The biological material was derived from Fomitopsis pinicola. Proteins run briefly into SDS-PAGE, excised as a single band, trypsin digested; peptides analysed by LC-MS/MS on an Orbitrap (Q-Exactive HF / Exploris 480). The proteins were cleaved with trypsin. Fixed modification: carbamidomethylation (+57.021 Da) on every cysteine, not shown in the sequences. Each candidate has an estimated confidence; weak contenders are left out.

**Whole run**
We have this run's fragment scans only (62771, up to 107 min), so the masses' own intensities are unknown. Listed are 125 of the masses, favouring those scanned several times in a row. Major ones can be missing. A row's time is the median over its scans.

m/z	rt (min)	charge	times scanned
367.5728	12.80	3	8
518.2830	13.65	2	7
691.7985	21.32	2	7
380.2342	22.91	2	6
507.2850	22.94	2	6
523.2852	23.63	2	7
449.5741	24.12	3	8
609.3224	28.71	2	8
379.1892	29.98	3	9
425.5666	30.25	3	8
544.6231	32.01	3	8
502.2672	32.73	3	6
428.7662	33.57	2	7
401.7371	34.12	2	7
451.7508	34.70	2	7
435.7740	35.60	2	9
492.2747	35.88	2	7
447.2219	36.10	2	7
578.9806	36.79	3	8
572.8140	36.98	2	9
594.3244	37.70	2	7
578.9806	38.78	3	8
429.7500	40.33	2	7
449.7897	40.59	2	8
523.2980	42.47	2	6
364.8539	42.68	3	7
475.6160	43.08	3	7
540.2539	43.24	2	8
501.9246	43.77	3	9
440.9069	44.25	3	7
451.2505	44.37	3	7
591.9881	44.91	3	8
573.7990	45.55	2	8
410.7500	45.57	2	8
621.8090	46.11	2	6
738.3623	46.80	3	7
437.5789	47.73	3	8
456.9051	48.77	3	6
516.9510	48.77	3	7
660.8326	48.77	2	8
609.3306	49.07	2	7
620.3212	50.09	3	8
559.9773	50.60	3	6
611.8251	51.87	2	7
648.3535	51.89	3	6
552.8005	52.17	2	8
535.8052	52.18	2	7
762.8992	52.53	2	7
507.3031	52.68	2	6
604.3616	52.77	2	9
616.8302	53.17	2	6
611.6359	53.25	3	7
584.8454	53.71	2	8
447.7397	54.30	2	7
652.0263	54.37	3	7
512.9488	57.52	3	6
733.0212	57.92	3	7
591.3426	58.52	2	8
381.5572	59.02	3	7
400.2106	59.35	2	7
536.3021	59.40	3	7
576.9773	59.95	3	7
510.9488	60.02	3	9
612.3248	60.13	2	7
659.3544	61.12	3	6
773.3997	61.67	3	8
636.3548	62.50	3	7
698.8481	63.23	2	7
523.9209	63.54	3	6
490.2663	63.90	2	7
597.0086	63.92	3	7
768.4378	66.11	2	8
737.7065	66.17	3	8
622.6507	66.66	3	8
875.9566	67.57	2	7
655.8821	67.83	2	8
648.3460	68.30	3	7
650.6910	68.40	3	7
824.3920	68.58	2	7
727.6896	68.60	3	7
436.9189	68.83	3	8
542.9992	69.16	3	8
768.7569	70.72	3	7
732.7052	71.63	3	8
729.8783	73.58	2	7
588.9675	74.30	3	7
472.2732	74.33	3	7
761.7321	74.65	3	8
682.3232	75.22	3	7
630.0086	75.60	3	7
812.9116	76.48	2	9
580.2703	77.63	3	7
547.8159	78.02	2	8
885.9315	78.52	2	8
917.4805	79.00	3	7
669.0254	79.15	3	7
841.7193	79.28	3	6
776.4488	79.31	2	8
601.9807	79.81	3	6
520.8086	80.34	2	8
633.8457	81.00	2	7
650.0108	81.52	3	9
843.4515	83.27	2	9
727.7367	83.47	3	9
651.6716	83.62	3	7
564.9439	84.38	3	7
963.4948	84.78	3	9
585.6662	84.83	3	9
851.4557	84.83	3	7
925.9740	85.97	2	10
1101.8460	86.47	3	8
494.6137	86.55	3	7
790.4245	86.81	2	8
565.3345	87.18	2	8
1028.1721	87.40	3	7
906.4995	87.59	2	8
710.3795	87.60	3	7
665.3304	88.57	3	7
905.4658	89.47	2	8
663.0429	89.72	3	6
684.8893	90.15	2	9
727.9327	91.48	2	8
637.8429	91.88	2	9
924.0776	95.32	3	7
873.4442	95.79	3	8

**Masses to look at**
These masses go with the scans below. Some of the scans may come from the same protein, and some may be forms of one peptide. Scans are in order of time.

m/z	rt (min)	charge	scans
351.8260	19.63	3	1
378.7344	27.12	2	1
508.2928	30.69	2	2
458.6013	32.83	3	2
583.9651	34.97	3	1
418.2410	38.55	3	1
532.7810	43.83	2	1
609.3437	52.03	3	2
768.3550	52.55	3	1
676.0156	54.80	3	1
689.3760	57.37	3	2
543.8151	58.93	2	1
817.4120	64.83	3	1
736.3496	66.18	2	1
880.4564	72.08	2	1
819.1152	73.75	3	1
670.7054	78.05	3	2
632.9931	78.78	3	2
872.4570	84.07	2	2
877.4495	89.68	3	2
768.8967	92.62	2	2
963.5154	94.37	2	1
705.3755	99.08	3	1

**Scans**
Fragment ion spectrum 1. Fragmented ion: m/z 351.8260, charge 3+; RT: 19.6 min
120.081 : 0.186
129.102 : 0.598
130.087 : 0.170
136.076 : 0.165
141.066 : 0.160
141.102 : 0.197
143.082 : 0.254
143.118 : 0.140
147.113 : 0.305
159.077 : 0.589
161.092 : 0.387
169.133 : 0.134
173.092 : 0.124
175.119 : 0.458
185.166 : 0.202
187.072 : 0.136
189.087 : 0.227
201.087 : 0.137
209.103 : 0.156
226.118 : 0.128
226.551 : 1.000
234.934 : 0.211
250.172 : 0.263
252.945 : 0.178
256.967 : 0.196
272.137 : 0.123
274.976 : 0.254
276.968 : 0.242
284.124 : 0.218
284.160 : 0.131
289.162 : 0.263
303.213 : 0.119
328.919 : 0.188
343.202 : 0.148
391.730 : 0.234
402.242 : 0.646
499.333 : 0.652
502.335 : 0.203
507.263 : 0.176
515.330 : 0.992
Candidate peptides:
#1 DASGEYHFK (confidence 90%)
Protein: alpha,alpha-trehalose-phosphate synthase (UDP-forming) (FOMPIDRAFT_1025517, S8DS81, Fomitopsis schrenkii)
Fragment ions: [(147.113, "y1"), (187.072, "b2"), (129.102, "y1-H2O"), (130.087, "y1-NH3"), (159.077, "a2"), (120.081, "Imm-F"), (136.076, "Imm-Y")]

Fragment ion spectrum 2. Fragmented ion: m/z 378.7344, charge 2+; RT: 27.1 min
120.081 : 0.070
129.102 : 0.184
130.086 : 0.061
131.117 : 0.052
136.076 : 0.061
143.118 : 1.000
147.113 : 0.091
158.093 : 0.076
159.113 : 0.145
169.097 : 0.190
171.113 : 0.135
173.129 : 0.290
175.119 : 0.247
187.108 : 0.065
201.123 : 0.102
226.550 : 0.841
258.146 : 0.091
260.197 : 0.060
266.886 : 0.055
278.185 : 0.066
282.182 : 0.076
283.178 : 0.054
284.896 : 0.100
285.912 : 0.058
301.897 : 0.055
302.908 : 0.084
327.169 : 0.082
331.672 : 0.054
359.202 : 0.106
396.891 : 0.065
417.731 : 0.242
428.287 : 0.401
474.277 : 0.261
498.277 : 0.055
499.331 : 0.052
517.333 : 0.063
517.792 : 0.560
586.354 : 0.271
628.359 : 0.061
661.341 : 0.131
Candidate peptides:
#1 GLSAPAIK (confidence 99%)
Protein: glutaryl-CoA dehydrogenase (ETF) (FOMPIDRAFT_99347, S8F4J9, Fomitopsis schrenkii)
Fragment ions: [(147.113, "y1"), (260.197, "y2"), (428.287, "y4"), (499.331, "y5"), (586.354, "y6"), (171.113, "b2"), (258.146, "b3"), (129.102, "y1-H2O"), (130.086, "y1-NH3"), (143.118, "a2"), (282.182, "int PAI"), (327.169, "int SAPA")]

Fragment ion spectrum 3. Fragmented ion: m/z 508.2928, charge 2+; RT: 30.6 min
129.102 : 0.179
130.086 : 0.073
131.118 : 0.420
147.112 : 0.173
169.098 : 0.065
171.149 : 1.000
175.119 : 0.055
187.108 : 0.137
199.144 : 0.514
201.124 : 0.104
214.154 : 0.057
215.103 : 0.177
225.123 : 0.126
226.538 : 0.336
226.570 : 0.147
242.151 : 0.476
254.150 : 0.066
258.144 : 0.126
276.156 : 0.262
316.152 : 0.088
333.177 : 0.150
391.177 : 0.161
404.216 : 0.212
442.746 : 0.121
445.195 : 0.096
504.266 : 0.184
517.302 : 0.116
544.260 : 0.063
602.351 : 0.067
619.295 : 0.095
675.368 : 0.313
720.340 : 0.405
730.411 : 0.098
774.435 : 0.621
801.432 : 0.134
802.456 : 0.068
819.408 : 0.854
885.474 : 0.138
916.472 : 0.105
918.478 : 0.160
Candidate peptides:
#1 LQVGTIAGEK (confidence 99%)
Protein: Cytochrome b5 heme-binding domain-containing protein (FOMPIDRAFT_1059777, S8FIT0, Fomitopsis schrenkii)
Fragment ions: [(147.112, "y1"), (276.156, "y2"), (333.177, "y3"), (404.216, "y4"), (517.302, "y5"), (675.368, "y7"), (774.435, "y8"), (242.151, "b2"), (129.102, "y1-H2O"), (130.086, "y1-NH3"), (258.144, "y2-H2O"), (316.152, "y3-NH3"), (885.474, "y9-NH3"), (442.746, "y9-H2O^2+"), (225.123, "b2-NH3"), (214.154, "a2")]
Another precursor seems to contribute: VVVTDLDEK/2 at m/z 509.28, with b2 199.144, y4 504.266, y5 619.295, y6 720.340, y7 819.408, y8 918.478

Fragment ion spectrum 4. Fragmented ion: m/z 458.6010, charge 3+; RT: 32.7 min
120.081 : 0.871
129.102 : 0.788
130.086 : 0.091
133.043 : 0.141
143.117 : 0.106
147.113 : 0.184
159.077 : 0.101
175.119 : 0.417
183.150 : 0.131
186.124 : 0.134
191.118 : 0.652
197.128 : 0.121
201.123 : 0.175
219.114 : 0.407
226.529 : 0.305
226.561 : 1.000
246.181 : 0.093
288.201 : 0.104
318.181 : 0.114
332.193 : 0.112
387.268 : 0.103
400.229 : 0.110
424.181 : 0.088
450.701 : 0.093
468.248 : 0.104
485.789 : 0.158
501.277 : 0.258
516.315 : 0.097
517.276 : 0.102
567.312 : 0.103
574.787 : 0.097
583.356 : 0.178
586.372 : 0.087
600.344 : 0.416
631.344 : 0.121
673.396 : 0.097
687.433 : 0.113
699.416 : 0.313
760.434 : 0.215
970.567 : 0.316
Candidate peptides:
#1 AFGKPLSSQAVIR (confidence 99%)
Protein: Cytochrome b5 heme-binding domain-containing protein (FOMPIDRAFT_1059777, S8FIT0, Fomitopsis schrenkii)
Fragment ions: [(175.119, "y1"), (288.201, "y2"), (387.268, "y3"), (586.372, "y5"), (673.396, "y6"), (760.434, "y7"), (970.567, "y9"), (485.789, "y9^2+"), (219.114, "b2"), (501.277, "b5"), (600.344, "b12^2+"), (191.118, "a2"), (186.124, "int GK"), (201.123, "int LS"), (120.081, "Imm-F")]

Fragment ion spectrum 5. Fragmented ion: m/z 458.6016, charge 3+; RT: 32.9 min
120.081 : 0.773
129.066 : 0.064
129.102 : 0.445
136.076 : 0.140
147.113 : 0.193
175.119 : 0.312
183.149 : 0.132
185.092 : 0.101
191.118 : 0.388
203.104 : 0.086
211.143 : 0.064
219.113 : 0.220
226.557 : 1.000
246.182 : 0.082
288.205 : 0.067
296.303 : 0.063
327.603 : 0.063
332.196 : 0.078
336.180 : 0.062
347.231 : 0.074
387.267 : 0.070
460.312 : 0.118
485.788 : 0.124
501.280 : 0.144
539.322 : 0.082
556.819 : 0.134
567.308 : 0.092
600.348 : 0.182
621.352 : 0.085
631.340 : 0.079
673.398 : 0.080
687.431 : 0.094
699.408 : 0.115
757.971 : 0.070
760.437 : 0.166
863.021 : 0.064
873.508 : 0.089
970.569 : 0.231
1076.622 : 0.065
The same precursor as scan 4 and at about the same time. Shared peaks include that scan's b12^2+, y1, y2, y3, y6, y7, y9 and y9^2+.
Candidate peptides:
#1 AFGKPLSSQAVIR (confidence 99%)
Protein: Cytochrome b5 heme-binding domain-containing protein (FOMPIDRAFT_1059777, S8FIT0, Fomitopsis schrenkii)
Fragment ions: [(175.119, "y1"), (288.205, "y2"), (387.267, "y3"), (673.398, "y6"), (760.437, "y7"), (873.508, "y8"), (970.569, "y9"), (485.788, "y9^2+"), (219.113, "b2"), (501.280, "b5"), (600.348, "b12^2+"), (191.118, "a2"), (183.149, "int PL-CO"), (211.143, "int PL"), (120.081, "Imm-F")]

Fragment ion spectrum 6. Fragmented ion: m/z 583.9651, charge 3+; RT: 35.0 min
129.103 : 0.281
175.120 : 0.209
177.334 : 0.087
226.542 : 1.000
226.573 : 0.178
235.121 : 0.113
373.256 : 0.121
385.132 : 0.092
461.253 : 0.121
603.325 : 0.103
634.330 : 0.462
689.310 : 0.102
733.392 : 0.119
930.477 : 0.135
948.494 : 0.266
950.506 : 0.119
Candidate peptides:
#1 AKEASDSIGGTVTCVVR (confidence 90%)
Protein: Chorismate synthase (FOMPIDRAFT_1127222, S8F8U7, Fomitopsis schrenkii)
Fragment ions: [(175.120, "y1"), (373.256, "y3"), (634.330, "y5"), (948.494, "y9"), (689.310, "b7"), (930.477, "y9-H2O"), (235.121, "b5-H2O^2+")]

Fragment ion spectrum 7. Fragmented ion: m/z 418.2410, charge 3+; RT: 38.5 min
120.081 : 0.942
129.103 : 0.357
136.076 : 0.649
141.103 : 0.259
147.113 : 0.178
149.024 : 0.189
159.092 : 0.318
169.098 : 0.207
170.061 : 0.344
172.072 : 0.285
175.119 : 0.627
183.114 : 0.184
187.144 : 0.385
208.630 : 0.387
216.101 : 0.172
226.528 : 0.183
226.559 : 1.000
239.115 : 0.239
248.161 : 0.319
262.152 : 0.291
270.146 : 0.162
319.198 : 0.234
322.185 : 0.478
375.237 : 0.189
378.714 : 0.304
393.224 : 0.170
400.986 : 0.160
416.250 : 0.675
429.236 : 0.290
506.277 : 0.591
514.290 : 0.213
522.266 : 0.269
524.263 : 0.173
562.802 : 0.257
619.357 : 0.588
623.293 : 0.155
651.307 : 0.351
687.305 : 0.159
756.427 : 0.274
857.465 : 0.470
Candidate peptides:
#1 LAHAMLSIPATK (confidence 99%)
Protein: Chorismate synthase (FOMPIDRAFT_1127222, S8F8U7, Fomitopsis schrenkii)
Fragment ions: [(147.113, "y1"), (248.161, "y2"), (319.198, "y3"), (416.250, "y4"), (208.630, "y4^2+"), (322.185, "b3"), (393.224, "b4"), (524.263, "b5"), (129.103, "y1-H2O")]

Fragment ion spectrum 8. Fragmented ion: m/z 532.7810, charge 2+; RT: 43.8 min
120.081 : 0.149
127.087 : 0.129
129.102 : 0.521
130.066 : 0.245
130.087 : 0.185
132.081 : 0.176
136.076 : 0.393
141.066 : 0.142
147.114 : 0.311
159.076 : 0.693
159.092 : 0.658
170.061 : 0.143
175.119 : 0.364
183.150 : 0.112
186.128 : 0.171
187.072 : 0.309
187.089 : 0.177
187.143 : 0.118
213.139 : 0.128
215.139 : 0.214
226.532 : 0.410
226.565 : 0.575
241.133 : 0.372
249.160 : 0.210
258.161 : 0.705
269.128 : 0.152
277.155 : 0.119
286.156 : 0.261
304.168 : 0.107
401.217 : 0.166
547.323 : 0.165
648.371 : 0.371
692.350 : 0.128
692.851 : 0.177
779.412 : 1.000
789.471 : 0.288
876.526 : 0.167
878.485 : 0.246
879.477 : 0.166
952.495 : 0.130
Candidate peptides:
#1 WVMTTATVR (confidence 99%)
Protein: Cytochrome b5 heme-binding domain-containing protein (FOMPIDRAFT_1059777, S8FIT0, Fomitopsis schrenkii)
Fragment ions: [(175.119, "y1"), (547.323, "y5"), (648.371, "y6"), (779.412, "y7"), (878.485, "y8"), (286.156, "b2"), (258.161, "a2"), (159.092, "Imm-W")]

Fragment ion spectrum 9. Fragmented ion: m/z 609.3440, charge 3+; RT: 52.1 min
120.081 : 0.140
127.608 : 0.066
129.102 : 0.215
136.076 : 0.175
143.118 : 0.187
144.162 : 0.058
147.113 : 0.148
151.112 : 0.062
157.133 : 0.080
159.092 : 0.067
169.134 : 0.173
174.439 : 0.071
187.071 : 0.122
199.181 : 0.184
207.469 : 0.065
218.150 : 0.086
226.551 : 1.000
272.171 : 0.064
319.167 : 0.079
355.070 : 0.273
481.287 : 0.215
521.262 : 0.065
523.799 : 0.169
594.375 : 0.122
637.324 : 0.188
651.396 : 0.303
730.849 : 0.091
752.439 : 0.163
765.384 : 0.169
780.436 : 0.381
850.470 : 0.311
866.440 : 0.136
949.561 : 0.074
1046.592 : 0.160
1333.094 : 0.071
Candidate peptides:
#1 RVPAGLGEPVFDKLEAK (confidence 90%)
Protein: Chorismate synthase (FOMPIDRAFT_1127222, S8F8U7, Fomitopsis schrenkii)
Fragment ions: [(147.113, "y1"), (218.150, "y2"), (850.470, "y7"), (1046.592, "y9"), (523.799, "y9^2+"), (481.287, "b5"), (594.375, "b6"), (651.396, "b7"), (780.436, "b8"), (129.102, "y1-H2O"), (120.081, "b2-NH3^2+"), (752.439, "a8")]

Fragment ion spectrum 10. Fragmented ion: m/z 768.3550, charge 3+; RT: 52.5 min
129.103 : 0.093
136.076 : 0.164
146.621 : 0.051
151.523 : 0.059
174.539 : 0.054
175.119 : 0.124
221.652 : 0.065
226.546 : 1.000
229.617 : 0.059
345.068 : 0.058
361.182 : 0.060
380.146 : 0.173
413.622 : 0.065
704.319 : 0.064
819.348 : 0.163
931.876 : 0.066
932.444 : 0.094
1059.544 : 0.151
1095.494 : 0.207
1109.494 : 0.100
Candidate peptides:
#1 LKEEYSCQAVYLDDEVADR (confidence 90%)
Protein: alpha,alpha-trehalose-phosphate synthase (UDP-forming) (FOMPIDRAFT_1025517, S8DS81, Fomitopsis schrenkii)
Fragment ions: [(175.119, "y1"), (361.182, "y3"), (704.319, "y6"), (819.348, "y7"), (932.444, "y8"), (1095.494, "y9"), (1109.494, "b9"), (380.146, "int EYS"), (136.076, "Imm-Y")]

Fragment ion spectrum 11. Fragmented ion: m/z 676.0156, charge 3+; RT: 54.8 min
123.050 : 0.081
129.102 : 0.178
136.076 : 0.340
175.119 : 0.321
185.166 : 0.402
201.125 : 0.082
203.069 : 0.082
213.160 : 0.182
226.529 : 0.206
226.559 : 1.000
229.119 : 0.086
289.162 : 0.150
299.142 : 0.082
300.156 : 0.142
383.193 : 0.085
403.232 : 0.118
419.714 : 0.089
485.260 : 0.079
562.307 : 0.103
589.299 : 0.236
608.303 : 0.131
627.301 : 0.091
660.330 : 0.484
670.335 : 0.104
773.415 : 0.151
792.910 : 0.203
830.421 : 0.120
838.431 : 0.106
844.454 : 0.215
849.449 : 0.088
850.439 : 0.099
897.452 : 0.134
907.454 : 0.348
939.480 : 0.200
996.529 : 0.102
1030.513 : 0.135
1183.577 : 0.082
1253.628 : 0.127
Candidate peptides:
#1 VLNDGRQNVGEAIAADIDR (confidence 99%)
Protein: alpha,alpha-trehalose-phosphate synthase (UDP-forming) (FOMPIDRAFT_1025517, S8DS81, Fomitopsis schrenkii)
Fragment ions: [(175.119, "y1"), (403.232, "y3"), (589.299, "y5"), (660.330, "y6"), (773.415, "y7"), (844.454, "y8"), (1030.513, "y10"), (792.910, "y15^2+"), (907.454, "y17^2+"), (213.160, "b2"), (897.452, "b8"), (996.529, "b9"), (1253.628, "b12"), (185.166, "a2"), (670.335, "precursor-NH3^3+"), (201.125, "int DI-CO"), (229.119, "int DI"), (300.156, "int ADI")]

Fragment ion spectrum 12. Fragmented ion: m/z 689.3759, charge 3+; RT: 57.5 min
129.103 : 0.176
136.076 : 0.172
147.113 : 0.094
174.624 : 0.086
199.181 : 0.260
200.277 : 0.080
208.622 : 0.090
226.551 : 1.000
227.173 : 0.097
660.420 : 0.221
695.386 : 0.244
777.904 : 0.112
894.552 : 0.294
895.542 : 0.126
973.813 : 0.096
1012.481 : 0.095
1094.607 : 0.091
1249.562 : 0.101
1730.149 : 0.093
Candidate peptides:
#1 ILEGVETEDSVPARLPNVK (confidence 60%)
#2 something unlisted (confidence 40%)
Protein: alpha,alpha-trehalose-phosphate synthase (UDP-forming) (FOMPIDRAFT_1025517, S8DS81, Fomitopsis schrenkii), if the peptide is right
Fragment ions: [(147.113, "y1"), (894.552, "y8"), (777.904, "y14^2+"), (227.173, "b2"), (129.103, "y1-H2O"), (199.181, "a2")]

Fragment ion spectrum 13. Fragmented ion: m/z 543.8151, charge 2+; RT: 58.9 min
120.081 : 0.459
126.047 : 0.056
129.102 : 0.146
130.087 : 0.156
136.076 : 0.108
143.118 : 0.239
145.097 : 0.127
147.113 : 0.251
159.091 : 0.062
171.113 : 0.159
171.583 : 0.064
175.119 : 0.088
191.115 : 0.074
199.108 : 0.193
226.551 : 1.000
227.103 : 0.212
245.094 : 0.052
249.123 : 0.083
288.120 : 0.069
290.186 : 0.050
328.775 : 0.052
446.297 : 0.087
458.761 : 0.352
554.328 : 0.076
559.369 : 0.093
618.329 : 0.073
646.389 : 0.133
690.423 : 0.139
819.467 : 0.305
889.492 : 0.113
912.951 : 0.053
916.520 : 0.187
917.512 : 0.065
Candidate peptides:
#1 VAPEMISLVK (confidence 99%)
Protein: glutaryl-CoA dehydrogenase (ETF) (FOMPIDRAFT_99347, S8F4J9, Fomitopsis schrenkii)
Fragment ions: [(147.113, "y1"), (446.297, "y4"), (690.423, "y6"), (819.467, "y7"), (916.520, "y8"), (458.761, "y8^2+"), (171.113, "b2"), (129.102, "y1-H2O"), (130.087, "y1-NH3"), (143.118, "a2")]

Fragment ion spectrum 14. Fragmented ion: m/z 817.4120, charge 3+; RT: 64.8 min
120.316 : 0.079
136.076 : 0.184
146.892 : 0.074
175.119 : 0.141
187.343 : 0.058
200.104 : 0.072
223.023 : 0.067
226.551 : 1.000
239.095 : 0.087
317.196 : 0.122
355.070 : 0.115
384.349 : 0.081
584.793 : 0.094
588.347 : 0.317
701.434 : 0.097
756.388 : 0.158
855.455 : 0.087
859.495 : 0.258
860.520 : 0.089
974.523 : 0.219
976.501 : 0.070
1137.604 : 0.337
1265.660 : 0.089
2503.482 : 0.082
Candidate peptides:
#1 SPATISQAQETAQYDGTLGTLAAR (confidence 90%)
Protein: Chorismate synthase (FOMPIDRAFT_1127222, S8F8U7, Fomitopsis schrenkii)
Fragment ions: [(175.119, "y1"), (317.196, "y3"), (588.347, "y6"), (701.434, "y7"), (859.495, "y9"), (974.523, "y10"), (1137.604, "y11"), (1265.660, "y12"), (756.388, "b8"), (200.104, "int QA"), (136.076, "Imm-Y")]

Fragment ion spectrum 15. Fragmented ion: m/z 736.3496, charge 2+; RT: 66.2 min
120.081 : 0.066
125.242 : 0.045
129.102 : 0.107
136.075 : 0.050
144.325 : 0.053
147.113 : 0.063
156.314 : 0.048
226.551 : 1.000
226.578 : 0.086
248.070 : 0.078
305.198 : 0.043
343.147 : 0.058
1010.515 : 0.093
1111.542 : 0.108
Candidate peptides:
#1 CSITGSIFMDNVK (confidence 90%)
Protein: glutaryl-CoA dehydrogenase (ETF) (FOMPIDRAFT_99347, S8F4J9, Fomitopsis schrenkii)
Fragment ions: [(147.113, "y1"), (1010.515, "y9"), (1111.542, "y10"), (248.070, "b2"), (129.102, "y1-H2O"), (343.147, "b3-H2O"), (120.081, "Imm-F")]

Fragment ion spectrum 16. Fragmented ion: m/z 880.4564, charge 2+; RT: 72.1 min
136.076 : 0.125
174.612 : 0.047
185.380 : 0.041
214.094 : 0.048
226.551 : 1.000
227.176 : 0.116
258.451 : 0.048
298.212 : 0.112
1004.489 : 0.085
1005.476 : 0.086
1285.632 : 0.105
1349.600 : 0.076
Candidate peptides:
#1 ILALPTM(+15.99)PNGVEFEGR (confidence 90%)
Protein: alpha,alpha-trehalose-phosphate synthase (UDP-forming) (FOMPIDRAFT_1025517, S8DS81, Fomitopsis schrenkii)
Fragment ions: [(1004.489, "y9"), (1349.600, "y12"), (227.176, "b2"), (298.212, "b3")]

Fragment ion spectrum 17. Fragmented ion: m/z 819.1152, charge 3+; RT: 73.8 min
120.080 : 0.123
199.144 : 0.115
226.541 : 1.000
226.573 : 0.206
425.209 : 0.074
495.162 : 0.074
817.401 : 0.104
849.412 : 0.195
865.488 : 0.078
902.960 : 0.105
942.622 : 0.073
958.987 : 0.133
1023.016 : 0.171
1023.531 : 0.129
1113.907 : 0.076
Candidate peptides:
#1 VVLVQLAVPSRQDVEEYQNLR (confidence 60%)
#2 something unlisted (confidence 40%)
Protein: alpha,alpha-trehalose-phosphate synthase (UDP-forming) (FOMPIDRAFT_1025517, S8DS81, Fomitopsis schrenkii), if the peptide is right
Fragment ions: [(817.401, "y13^2+"), (958.987, "y16^2+"), (1023.016, "y17^2+"), (199.144, "b2")]

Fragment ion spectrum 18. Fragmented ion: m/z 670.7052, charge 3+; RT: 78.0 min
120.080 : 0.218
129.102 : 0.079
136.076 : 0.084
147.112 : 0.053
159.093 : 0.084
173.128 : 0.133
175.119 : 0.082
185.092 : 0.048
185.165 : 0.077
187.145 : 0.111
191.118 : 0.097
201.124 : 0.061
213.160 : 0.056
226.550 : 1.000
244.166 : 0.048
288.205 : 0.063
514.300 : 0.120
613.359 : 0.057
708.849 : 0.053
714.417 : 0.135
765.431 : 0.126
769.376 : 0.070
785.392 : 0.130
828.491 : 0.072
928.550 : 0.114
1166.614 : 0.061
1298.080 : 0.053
Candidate peptides:
#1 SVLHSFNPSITITVPELR (confidence 90%)
Protein: Beta-mannosidase A (FOMPIDRAFT_63334, S8F5T1, Fomitopsis schrenkii)
Fragment ions: [(175.119, "y1"), (288.205, "y2"), (514.300, "y4"), (613.359, "y5"), (714.417, "y6"), (928.550, "y8"), (785.392, "b7"), (120.080, "Imm-F")]

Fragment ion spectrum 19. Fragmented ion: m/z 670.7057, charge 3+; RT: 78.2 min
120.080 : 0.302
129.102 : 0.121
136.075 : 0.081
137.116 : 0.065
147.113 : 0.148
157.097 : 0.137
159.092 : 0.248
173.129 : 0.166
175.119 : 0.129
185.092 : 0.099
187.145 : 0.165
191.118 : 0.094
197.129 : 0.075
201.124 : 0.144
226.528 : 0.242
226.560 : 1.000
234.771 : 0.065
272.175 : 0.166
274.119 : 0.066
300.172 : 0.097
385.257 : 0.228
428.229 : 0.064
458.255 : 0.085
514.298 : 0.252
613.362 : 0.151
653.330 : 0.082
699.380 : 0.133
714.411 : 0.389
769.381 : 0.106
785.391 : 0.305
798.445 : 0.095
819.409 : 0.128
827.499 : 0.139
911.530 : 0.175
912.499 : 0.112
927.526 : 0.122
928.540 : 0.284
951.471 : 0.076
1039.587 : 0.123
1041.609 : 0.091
The same precursor as scan 18 and at about the same time. Recurring here: scan 18's b7, y1, y4, y5, y6 and y8.
Candidate peptides:
#1 SVLHSFNPSITITVPELR (confidence 90%)
Protein: Beta-mannosidase A (FOMPIDRAFT_63334, S8F5T1, Fomitopsis schrenkii)
Fragment ions: [(175.119, "y1"), (514.298, "y4"), (613.362, "y5"), (714.411, "y6"), (827.499, "y7"), (928.540, "y8"), (912.499, "y16^2+"), (785.391, "b7"), (699.380, "b13^2+"), (911.530, "y8-NH3"), (653.330, "b6-H2O"), (951.471, "b9-H2O"), (120.080, "Imm-F")]

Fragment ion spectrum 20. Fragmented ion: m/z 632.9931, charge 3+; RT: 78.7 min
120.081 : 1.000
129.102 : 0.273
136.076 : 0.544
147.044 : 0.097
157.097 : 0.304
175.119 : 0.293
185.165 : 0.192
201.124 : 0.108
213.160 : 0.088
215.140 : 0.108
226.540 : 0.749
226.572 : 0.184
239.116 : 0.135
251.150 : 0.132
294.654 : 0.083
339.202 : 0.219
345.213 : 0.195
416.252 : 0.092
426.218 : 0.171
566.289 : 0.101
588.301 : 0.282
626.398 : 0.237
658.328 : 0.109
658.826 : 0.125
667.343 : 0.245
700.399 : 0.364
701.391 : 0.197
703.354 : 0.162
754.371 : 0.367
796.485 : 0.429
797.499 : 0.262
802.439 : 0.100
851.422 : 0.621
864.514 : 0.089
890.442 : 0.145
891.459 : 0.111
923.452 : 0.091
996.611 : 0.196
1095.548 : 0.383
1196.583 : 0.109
Candidate peptides:
#1 VGFFLHTPFPSSEIYR (confidence 90%)
Protein: alpha,alpha-trehalose-phosphate synthase (UDP-forming) (FOMPIDRAFT_1025517, S8DS81, Fomitopsis schrenkii)
Fragment ions: [(175.119, "y1"), (667.343, "y5"), (754.371, "y6"), (851.422, "y7"), (426.218, "y7^2+"), (1095.548, "y9"), (1196.583, "y10"), (157.097, "b2"), (701.391, "b6"), (802.439, "b7"), (658.328, "y11-H2O^2+"), (658.826, "y11-NH3^2+"), (890.442, "y15-H2O^2+"), (129.102, "a2"), (239.116, "int HT"), (251.150, "int LH"), (120.081, "Imm-F"), (136.076, "Imm-Y")]

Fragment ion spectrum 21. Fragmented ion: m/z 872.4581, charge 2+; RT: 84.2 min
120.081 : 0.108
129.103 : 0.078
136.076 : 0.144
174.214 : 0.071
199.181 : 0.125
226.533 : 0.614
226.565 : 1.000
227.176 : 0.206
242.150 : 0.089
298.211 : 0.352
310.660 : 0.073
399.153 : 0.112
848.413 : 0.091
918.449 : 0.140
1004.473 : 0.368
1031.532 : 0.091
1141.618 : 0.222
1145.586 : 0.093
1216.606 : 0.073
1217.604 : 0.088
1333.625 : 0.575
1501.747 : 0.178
Against scan 16, this peptide measures about 16.00 Da lighter. Shared peaks include that scan's b2, b3 and y9. Moved by the same mass: scan 16's y12 to 1333.625.
Candidate peptides:
#1 ILALPTMPNGVEFEGR (confidence 90%)
Protein: alpha,alpha-trehalose-phosphate synthase (UDP-forming) (FOMPIDRAFT_1025517, S8DS81, Fomitopsis schrenkii)
Fragment ions: [(1004.473, "y9"), (1333.625, "y12"), (227.176, "b2"), (298.211, "b3"), (199.181, "a2"), (120.081, "Imm-F")]

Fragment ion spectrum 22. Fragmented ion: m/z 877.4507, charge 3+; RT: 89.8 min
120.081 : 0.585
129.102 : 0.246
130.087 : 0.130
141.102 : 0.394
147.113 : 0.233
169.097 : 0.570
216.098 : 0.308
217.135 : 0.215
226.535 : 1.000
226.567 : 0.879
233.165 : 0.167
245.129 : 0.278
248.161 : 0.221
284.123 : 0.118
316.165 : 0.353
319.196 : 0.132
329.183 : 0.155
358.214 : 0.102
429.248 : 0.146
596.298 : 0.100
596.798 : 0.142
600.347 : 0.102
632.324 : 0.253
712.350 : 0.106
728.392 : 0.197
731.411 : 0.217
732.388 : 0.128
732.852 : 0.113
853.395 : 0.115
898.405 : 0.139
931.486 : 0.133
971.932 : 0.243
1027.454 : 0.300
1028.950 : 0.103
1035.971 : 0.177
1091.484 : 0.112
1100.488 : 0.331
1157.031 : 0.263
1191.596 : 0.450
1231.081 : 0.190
Candidate peptides:
#1 SQIVSNVPGELSEVPYAEPTWLSK (confidence 90%)
Protein: Cytochrome b5 heme-binding domain-containing protein (FOMPIDRAFT_1059777, S8FIT0, Fomitopsis schrenkii)
Fragment ions: [(147.113, "y1"), (731.411, "y6"), (931.486, "y8"), (1191.596, "y10"), (596.298, "y10^2+"), (216.098, "b2"), (329.183, "b3"), (728.392, "b7"), (129.102, "y1-H2O"), (130.087, "y1-NH3"), (596.798, "y10^2+ iso1")]
Another precursor seems to contribute: APFLEQFTDDWSDRWTPSEATK/3 at m/z 876.41, with b2 169.097, y2 248.161, b3 316.165, y3 319.196, b4 429.248, y6 632.324

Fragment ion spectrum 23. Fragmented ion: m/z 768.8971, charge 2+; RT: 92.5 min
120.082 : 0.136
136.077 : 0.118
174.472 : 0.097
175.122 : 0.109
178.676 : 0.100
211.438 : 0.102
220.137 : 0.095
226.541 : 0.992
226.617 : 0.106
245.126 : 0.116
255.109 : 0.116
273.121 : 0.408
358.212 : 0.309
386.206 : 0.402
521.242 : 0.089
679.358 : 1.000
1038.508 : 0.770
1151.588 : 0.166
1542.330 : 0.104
Candidate peptides:
#1 GTNIIPFDPFYPR (confidence 90%)
Protein: Beta-mannosidase A (FOMPIDRAFT_63334, S8F5T1, Fomitopsis schrenkii)
Fragment ions: [(175.122, "y1"), (679.358, "y5"), (1038.508, "y8"), (1151.588, "y9"), (273.121, "b3"), (386.206, "b4"), (255.109, "b3-H2O"), (245.126, "a3"), (358.212, "a4"), (120.082, "Imm-F"), (136.077, "Imm-Y")]

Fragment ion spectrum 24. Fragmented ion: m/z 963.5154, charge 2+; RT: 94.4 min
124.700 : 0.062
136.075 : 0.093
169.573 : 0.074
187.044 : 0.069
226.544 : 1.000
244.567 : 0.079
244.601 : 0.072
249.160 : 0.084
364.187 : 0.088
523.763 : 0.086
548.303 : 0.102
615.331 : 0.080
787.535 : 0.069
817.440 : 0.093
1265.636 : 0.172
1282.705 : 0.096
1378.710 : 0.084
Candidate peptides:
#1 YISLAITEAFAGSDVAGLK (confidence 60%)
#2 something unlisted (confidence 40%)
Protein: Cytochrome b5 heme-binding domain-containing protein (FOMPIDRAFT_1059777, S8FIT0, Fomitopsis schrenkii), if the peptide is right
Fragment ions: [(817.440, "y9"), (1265.636, "y13"), (1378.710, "y14"), (364.187, "b3"), (548.303, "b5"), (249.160, "a2"), (136.075, "Imm-Y")]

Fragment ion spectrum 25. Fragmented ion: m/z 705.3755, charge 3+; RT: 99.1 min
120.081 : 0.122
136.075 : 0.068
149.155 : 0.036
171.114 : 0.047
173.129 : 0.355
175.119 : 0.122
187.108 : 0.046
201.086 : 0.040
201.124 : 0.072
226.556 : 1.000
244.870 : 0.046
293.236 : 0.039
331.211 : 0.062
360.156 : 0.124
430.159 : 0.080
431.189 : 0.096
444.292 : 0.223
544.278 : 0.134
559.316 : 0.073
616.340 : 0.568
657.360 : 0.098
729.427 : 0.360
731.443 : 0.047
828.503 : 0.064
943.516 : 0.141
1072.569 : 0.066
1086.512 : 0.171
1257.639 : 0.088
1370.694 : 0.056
Candidate peptides:
#1 TVPFDALLGGAEDVLGDLGVR (confidence 99%)
Protein: Cytochrome b5 heme-binding domain-containing protein (FOMPIDRAFT_1059777, S8FIT0, Fomitopsis schrenkii)
Fragment ions: [(175.119, "y1"), (331.211, "y3"), (444.292, "y4"), (559.316, "y5"), (616.340, "y6"), (729.427, "y7"), (828.503, "y8"), (943.516, "y9"), (1072.569, "y10"), (1257.639, "y13"), (201.124, "b2"), (173.129, "a2"), (171.114, "int LG"), (201.086, "int AE"), (360.156, "int PFD"), (544.278, "int PFDAL"), (657.360, "int PFDALL"), (120.081, "Imm-F")]

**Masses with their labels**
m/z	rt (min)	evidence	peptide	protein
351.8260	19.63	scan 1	DASGEYHFK	alpha,alpha-trehalose-phosphate synthase (UDP-forming) (S8DS81)
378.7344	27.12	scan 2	GLSAPAIK	glutaryl-CoA dehydrogenase (ETF) (S8F4J9)
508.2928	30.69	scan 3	LQVGTIAGEK	Cytochrome b5 heme-binding domain-containing protein (S8FIT0)
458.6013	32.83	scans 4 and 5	AFGKPLSSQAVIR	Cytochrome b5 heme-binding domain-containing protein (S8FIT0)
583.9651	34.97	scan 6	AKEASDSIGGTVTCVVR	Chorismate synthase (S8F8U7)
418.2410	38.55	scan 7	LAHAMLSIPATK	Chorismate synthase (S8F8U7)
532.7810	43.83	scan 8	WVMTTATVR	Cytochrome b5 heme-binding domain-containing protein (S8FIT0)
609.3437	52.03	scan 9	RVPAGLGEPVFDKLEAK	Chorismate synthase (S8F8U7)
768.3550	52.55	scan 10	LKEEYSCQAVYLDDEVADR	alpha,alpha-trehalose-phosphate synthase (UDP-forming) (S8DS81)
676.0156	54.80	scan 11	VLNDGRQNVGEAIAADIDR	alpha,alpha-trehalose-phosphate synthase (UDP-forming) (S8DS81)
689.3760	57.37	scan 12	ILEGVETEDSVPARLPNVK (uncertain)	alpha,alpha-trehalose-phosphate synthase (UDP-forming) (S8DS81), if the peptide is right
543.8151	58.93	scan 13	VAPEMISLVK	glutaryl-CoA dehydrogenase (ETF) (S8F4J9)
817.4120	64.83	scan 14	SPATISQAQETAQYDGTLGTLAAR	Chorismate synthase (S8F8U7)
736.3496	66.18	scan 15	CSITGSIFMDNVK	glutaryl-CoA dehydrogenase (ETF) (S8F4J9)
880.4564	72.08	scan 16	ILALPTM(+15.99)PNGVEFEGR	alpha,alpha-trehalose-phosphate synthase (UDP-forming) (S8DS81)
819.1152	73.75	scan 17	VVLVQLAVPSRQDVEEYQNLR (uncertain)	alpha,alpha-trehalose-phosphate synthase (UDP-forming) (S8DS81), if the peptide is right
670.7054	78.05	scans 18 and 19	SVLHSFNPSITITVPELR	Beta-mannosidase A (S8F5T1)
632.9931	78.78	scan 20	VGFFLHTPFPSSEIYR	alpha,alpha-trehalose-phosphate synthase (UDP-forming) (S8DS81)
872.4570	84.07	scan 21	ILALPTMPNGVEFEGR	alpha,alpha-trehalose-phosphate synthase (UDP-forming) (S8DS81)
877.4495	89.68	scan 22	SQIVSNVPGELSEVPYAEPTWLSK	Cytochrome b5 heme-binding domain-containing protein (S8FIT0)
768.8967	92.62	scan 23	GTNIIPFDPFYPR	Beta-mannosidase A (S8F5T1)
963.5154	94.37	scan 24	YISLAITEAFAGSDVAGLK (uncertain)	Cytochrome b5 heme-binding domain-containing protein (S8FIT0), if the peptide is right
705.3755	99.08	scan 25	TVPFDALLGGAEDVLGDLGVR	Cytochrome b5 heme-binding domain-containing protein (S8FIT0)

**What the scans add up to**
- Scans 1, 10, 11, 16, 20 and 21: 5 peptides of alpha,alpha-trehalose-phosphate synthase (UDP-forming) (FOMPIDRAFT_1025517, S8DS81, Fomitopsis schrenkii). These scans cover residues 44-52, 93-111, 179-197, 217-232 and 268-283 of its 570 residues. Scans 12 and 17 may belong here too.
- Scans 2, 13 and 15: 3 peptides of glutaryl-CoA dehydrogenase (ETF) (FOMPIDRAFT_99347, S8F4J9, Fomitopsis schrenkii). These scans cover residues 229-236, 243-255 and 347-356 of its 421 residues.
- Scans 3, 4, 5, 8, 22 and 25: 5 peptides of Cytochrome b5 heme-binding domain-containing protein (FOMPIDRAFT_1059777, S8FIT0, Fomitopsis schrenkii). These scans cover residues 79-112, 367-375, 393-405 and 487-507 of its 519 residues. Scan 24 may belong here too.
- Scans 6, 7, 9 and 14: 4 peptides of Chorismate synthase (FOMPIDRAFT_1127222, S8F8U7, Fomitopsis schrenkii). These scans cover residues 224-269 and 327-350 of its 406 residues.
- Scans 18, 19 and 23: 2 peptides of Beta-mannosidase A (FOMPIDRAFT_63334, S8F5T1, Fomitopsis schrenkii). These scans cover residues 237-254 and 366-378 of its 908 residues.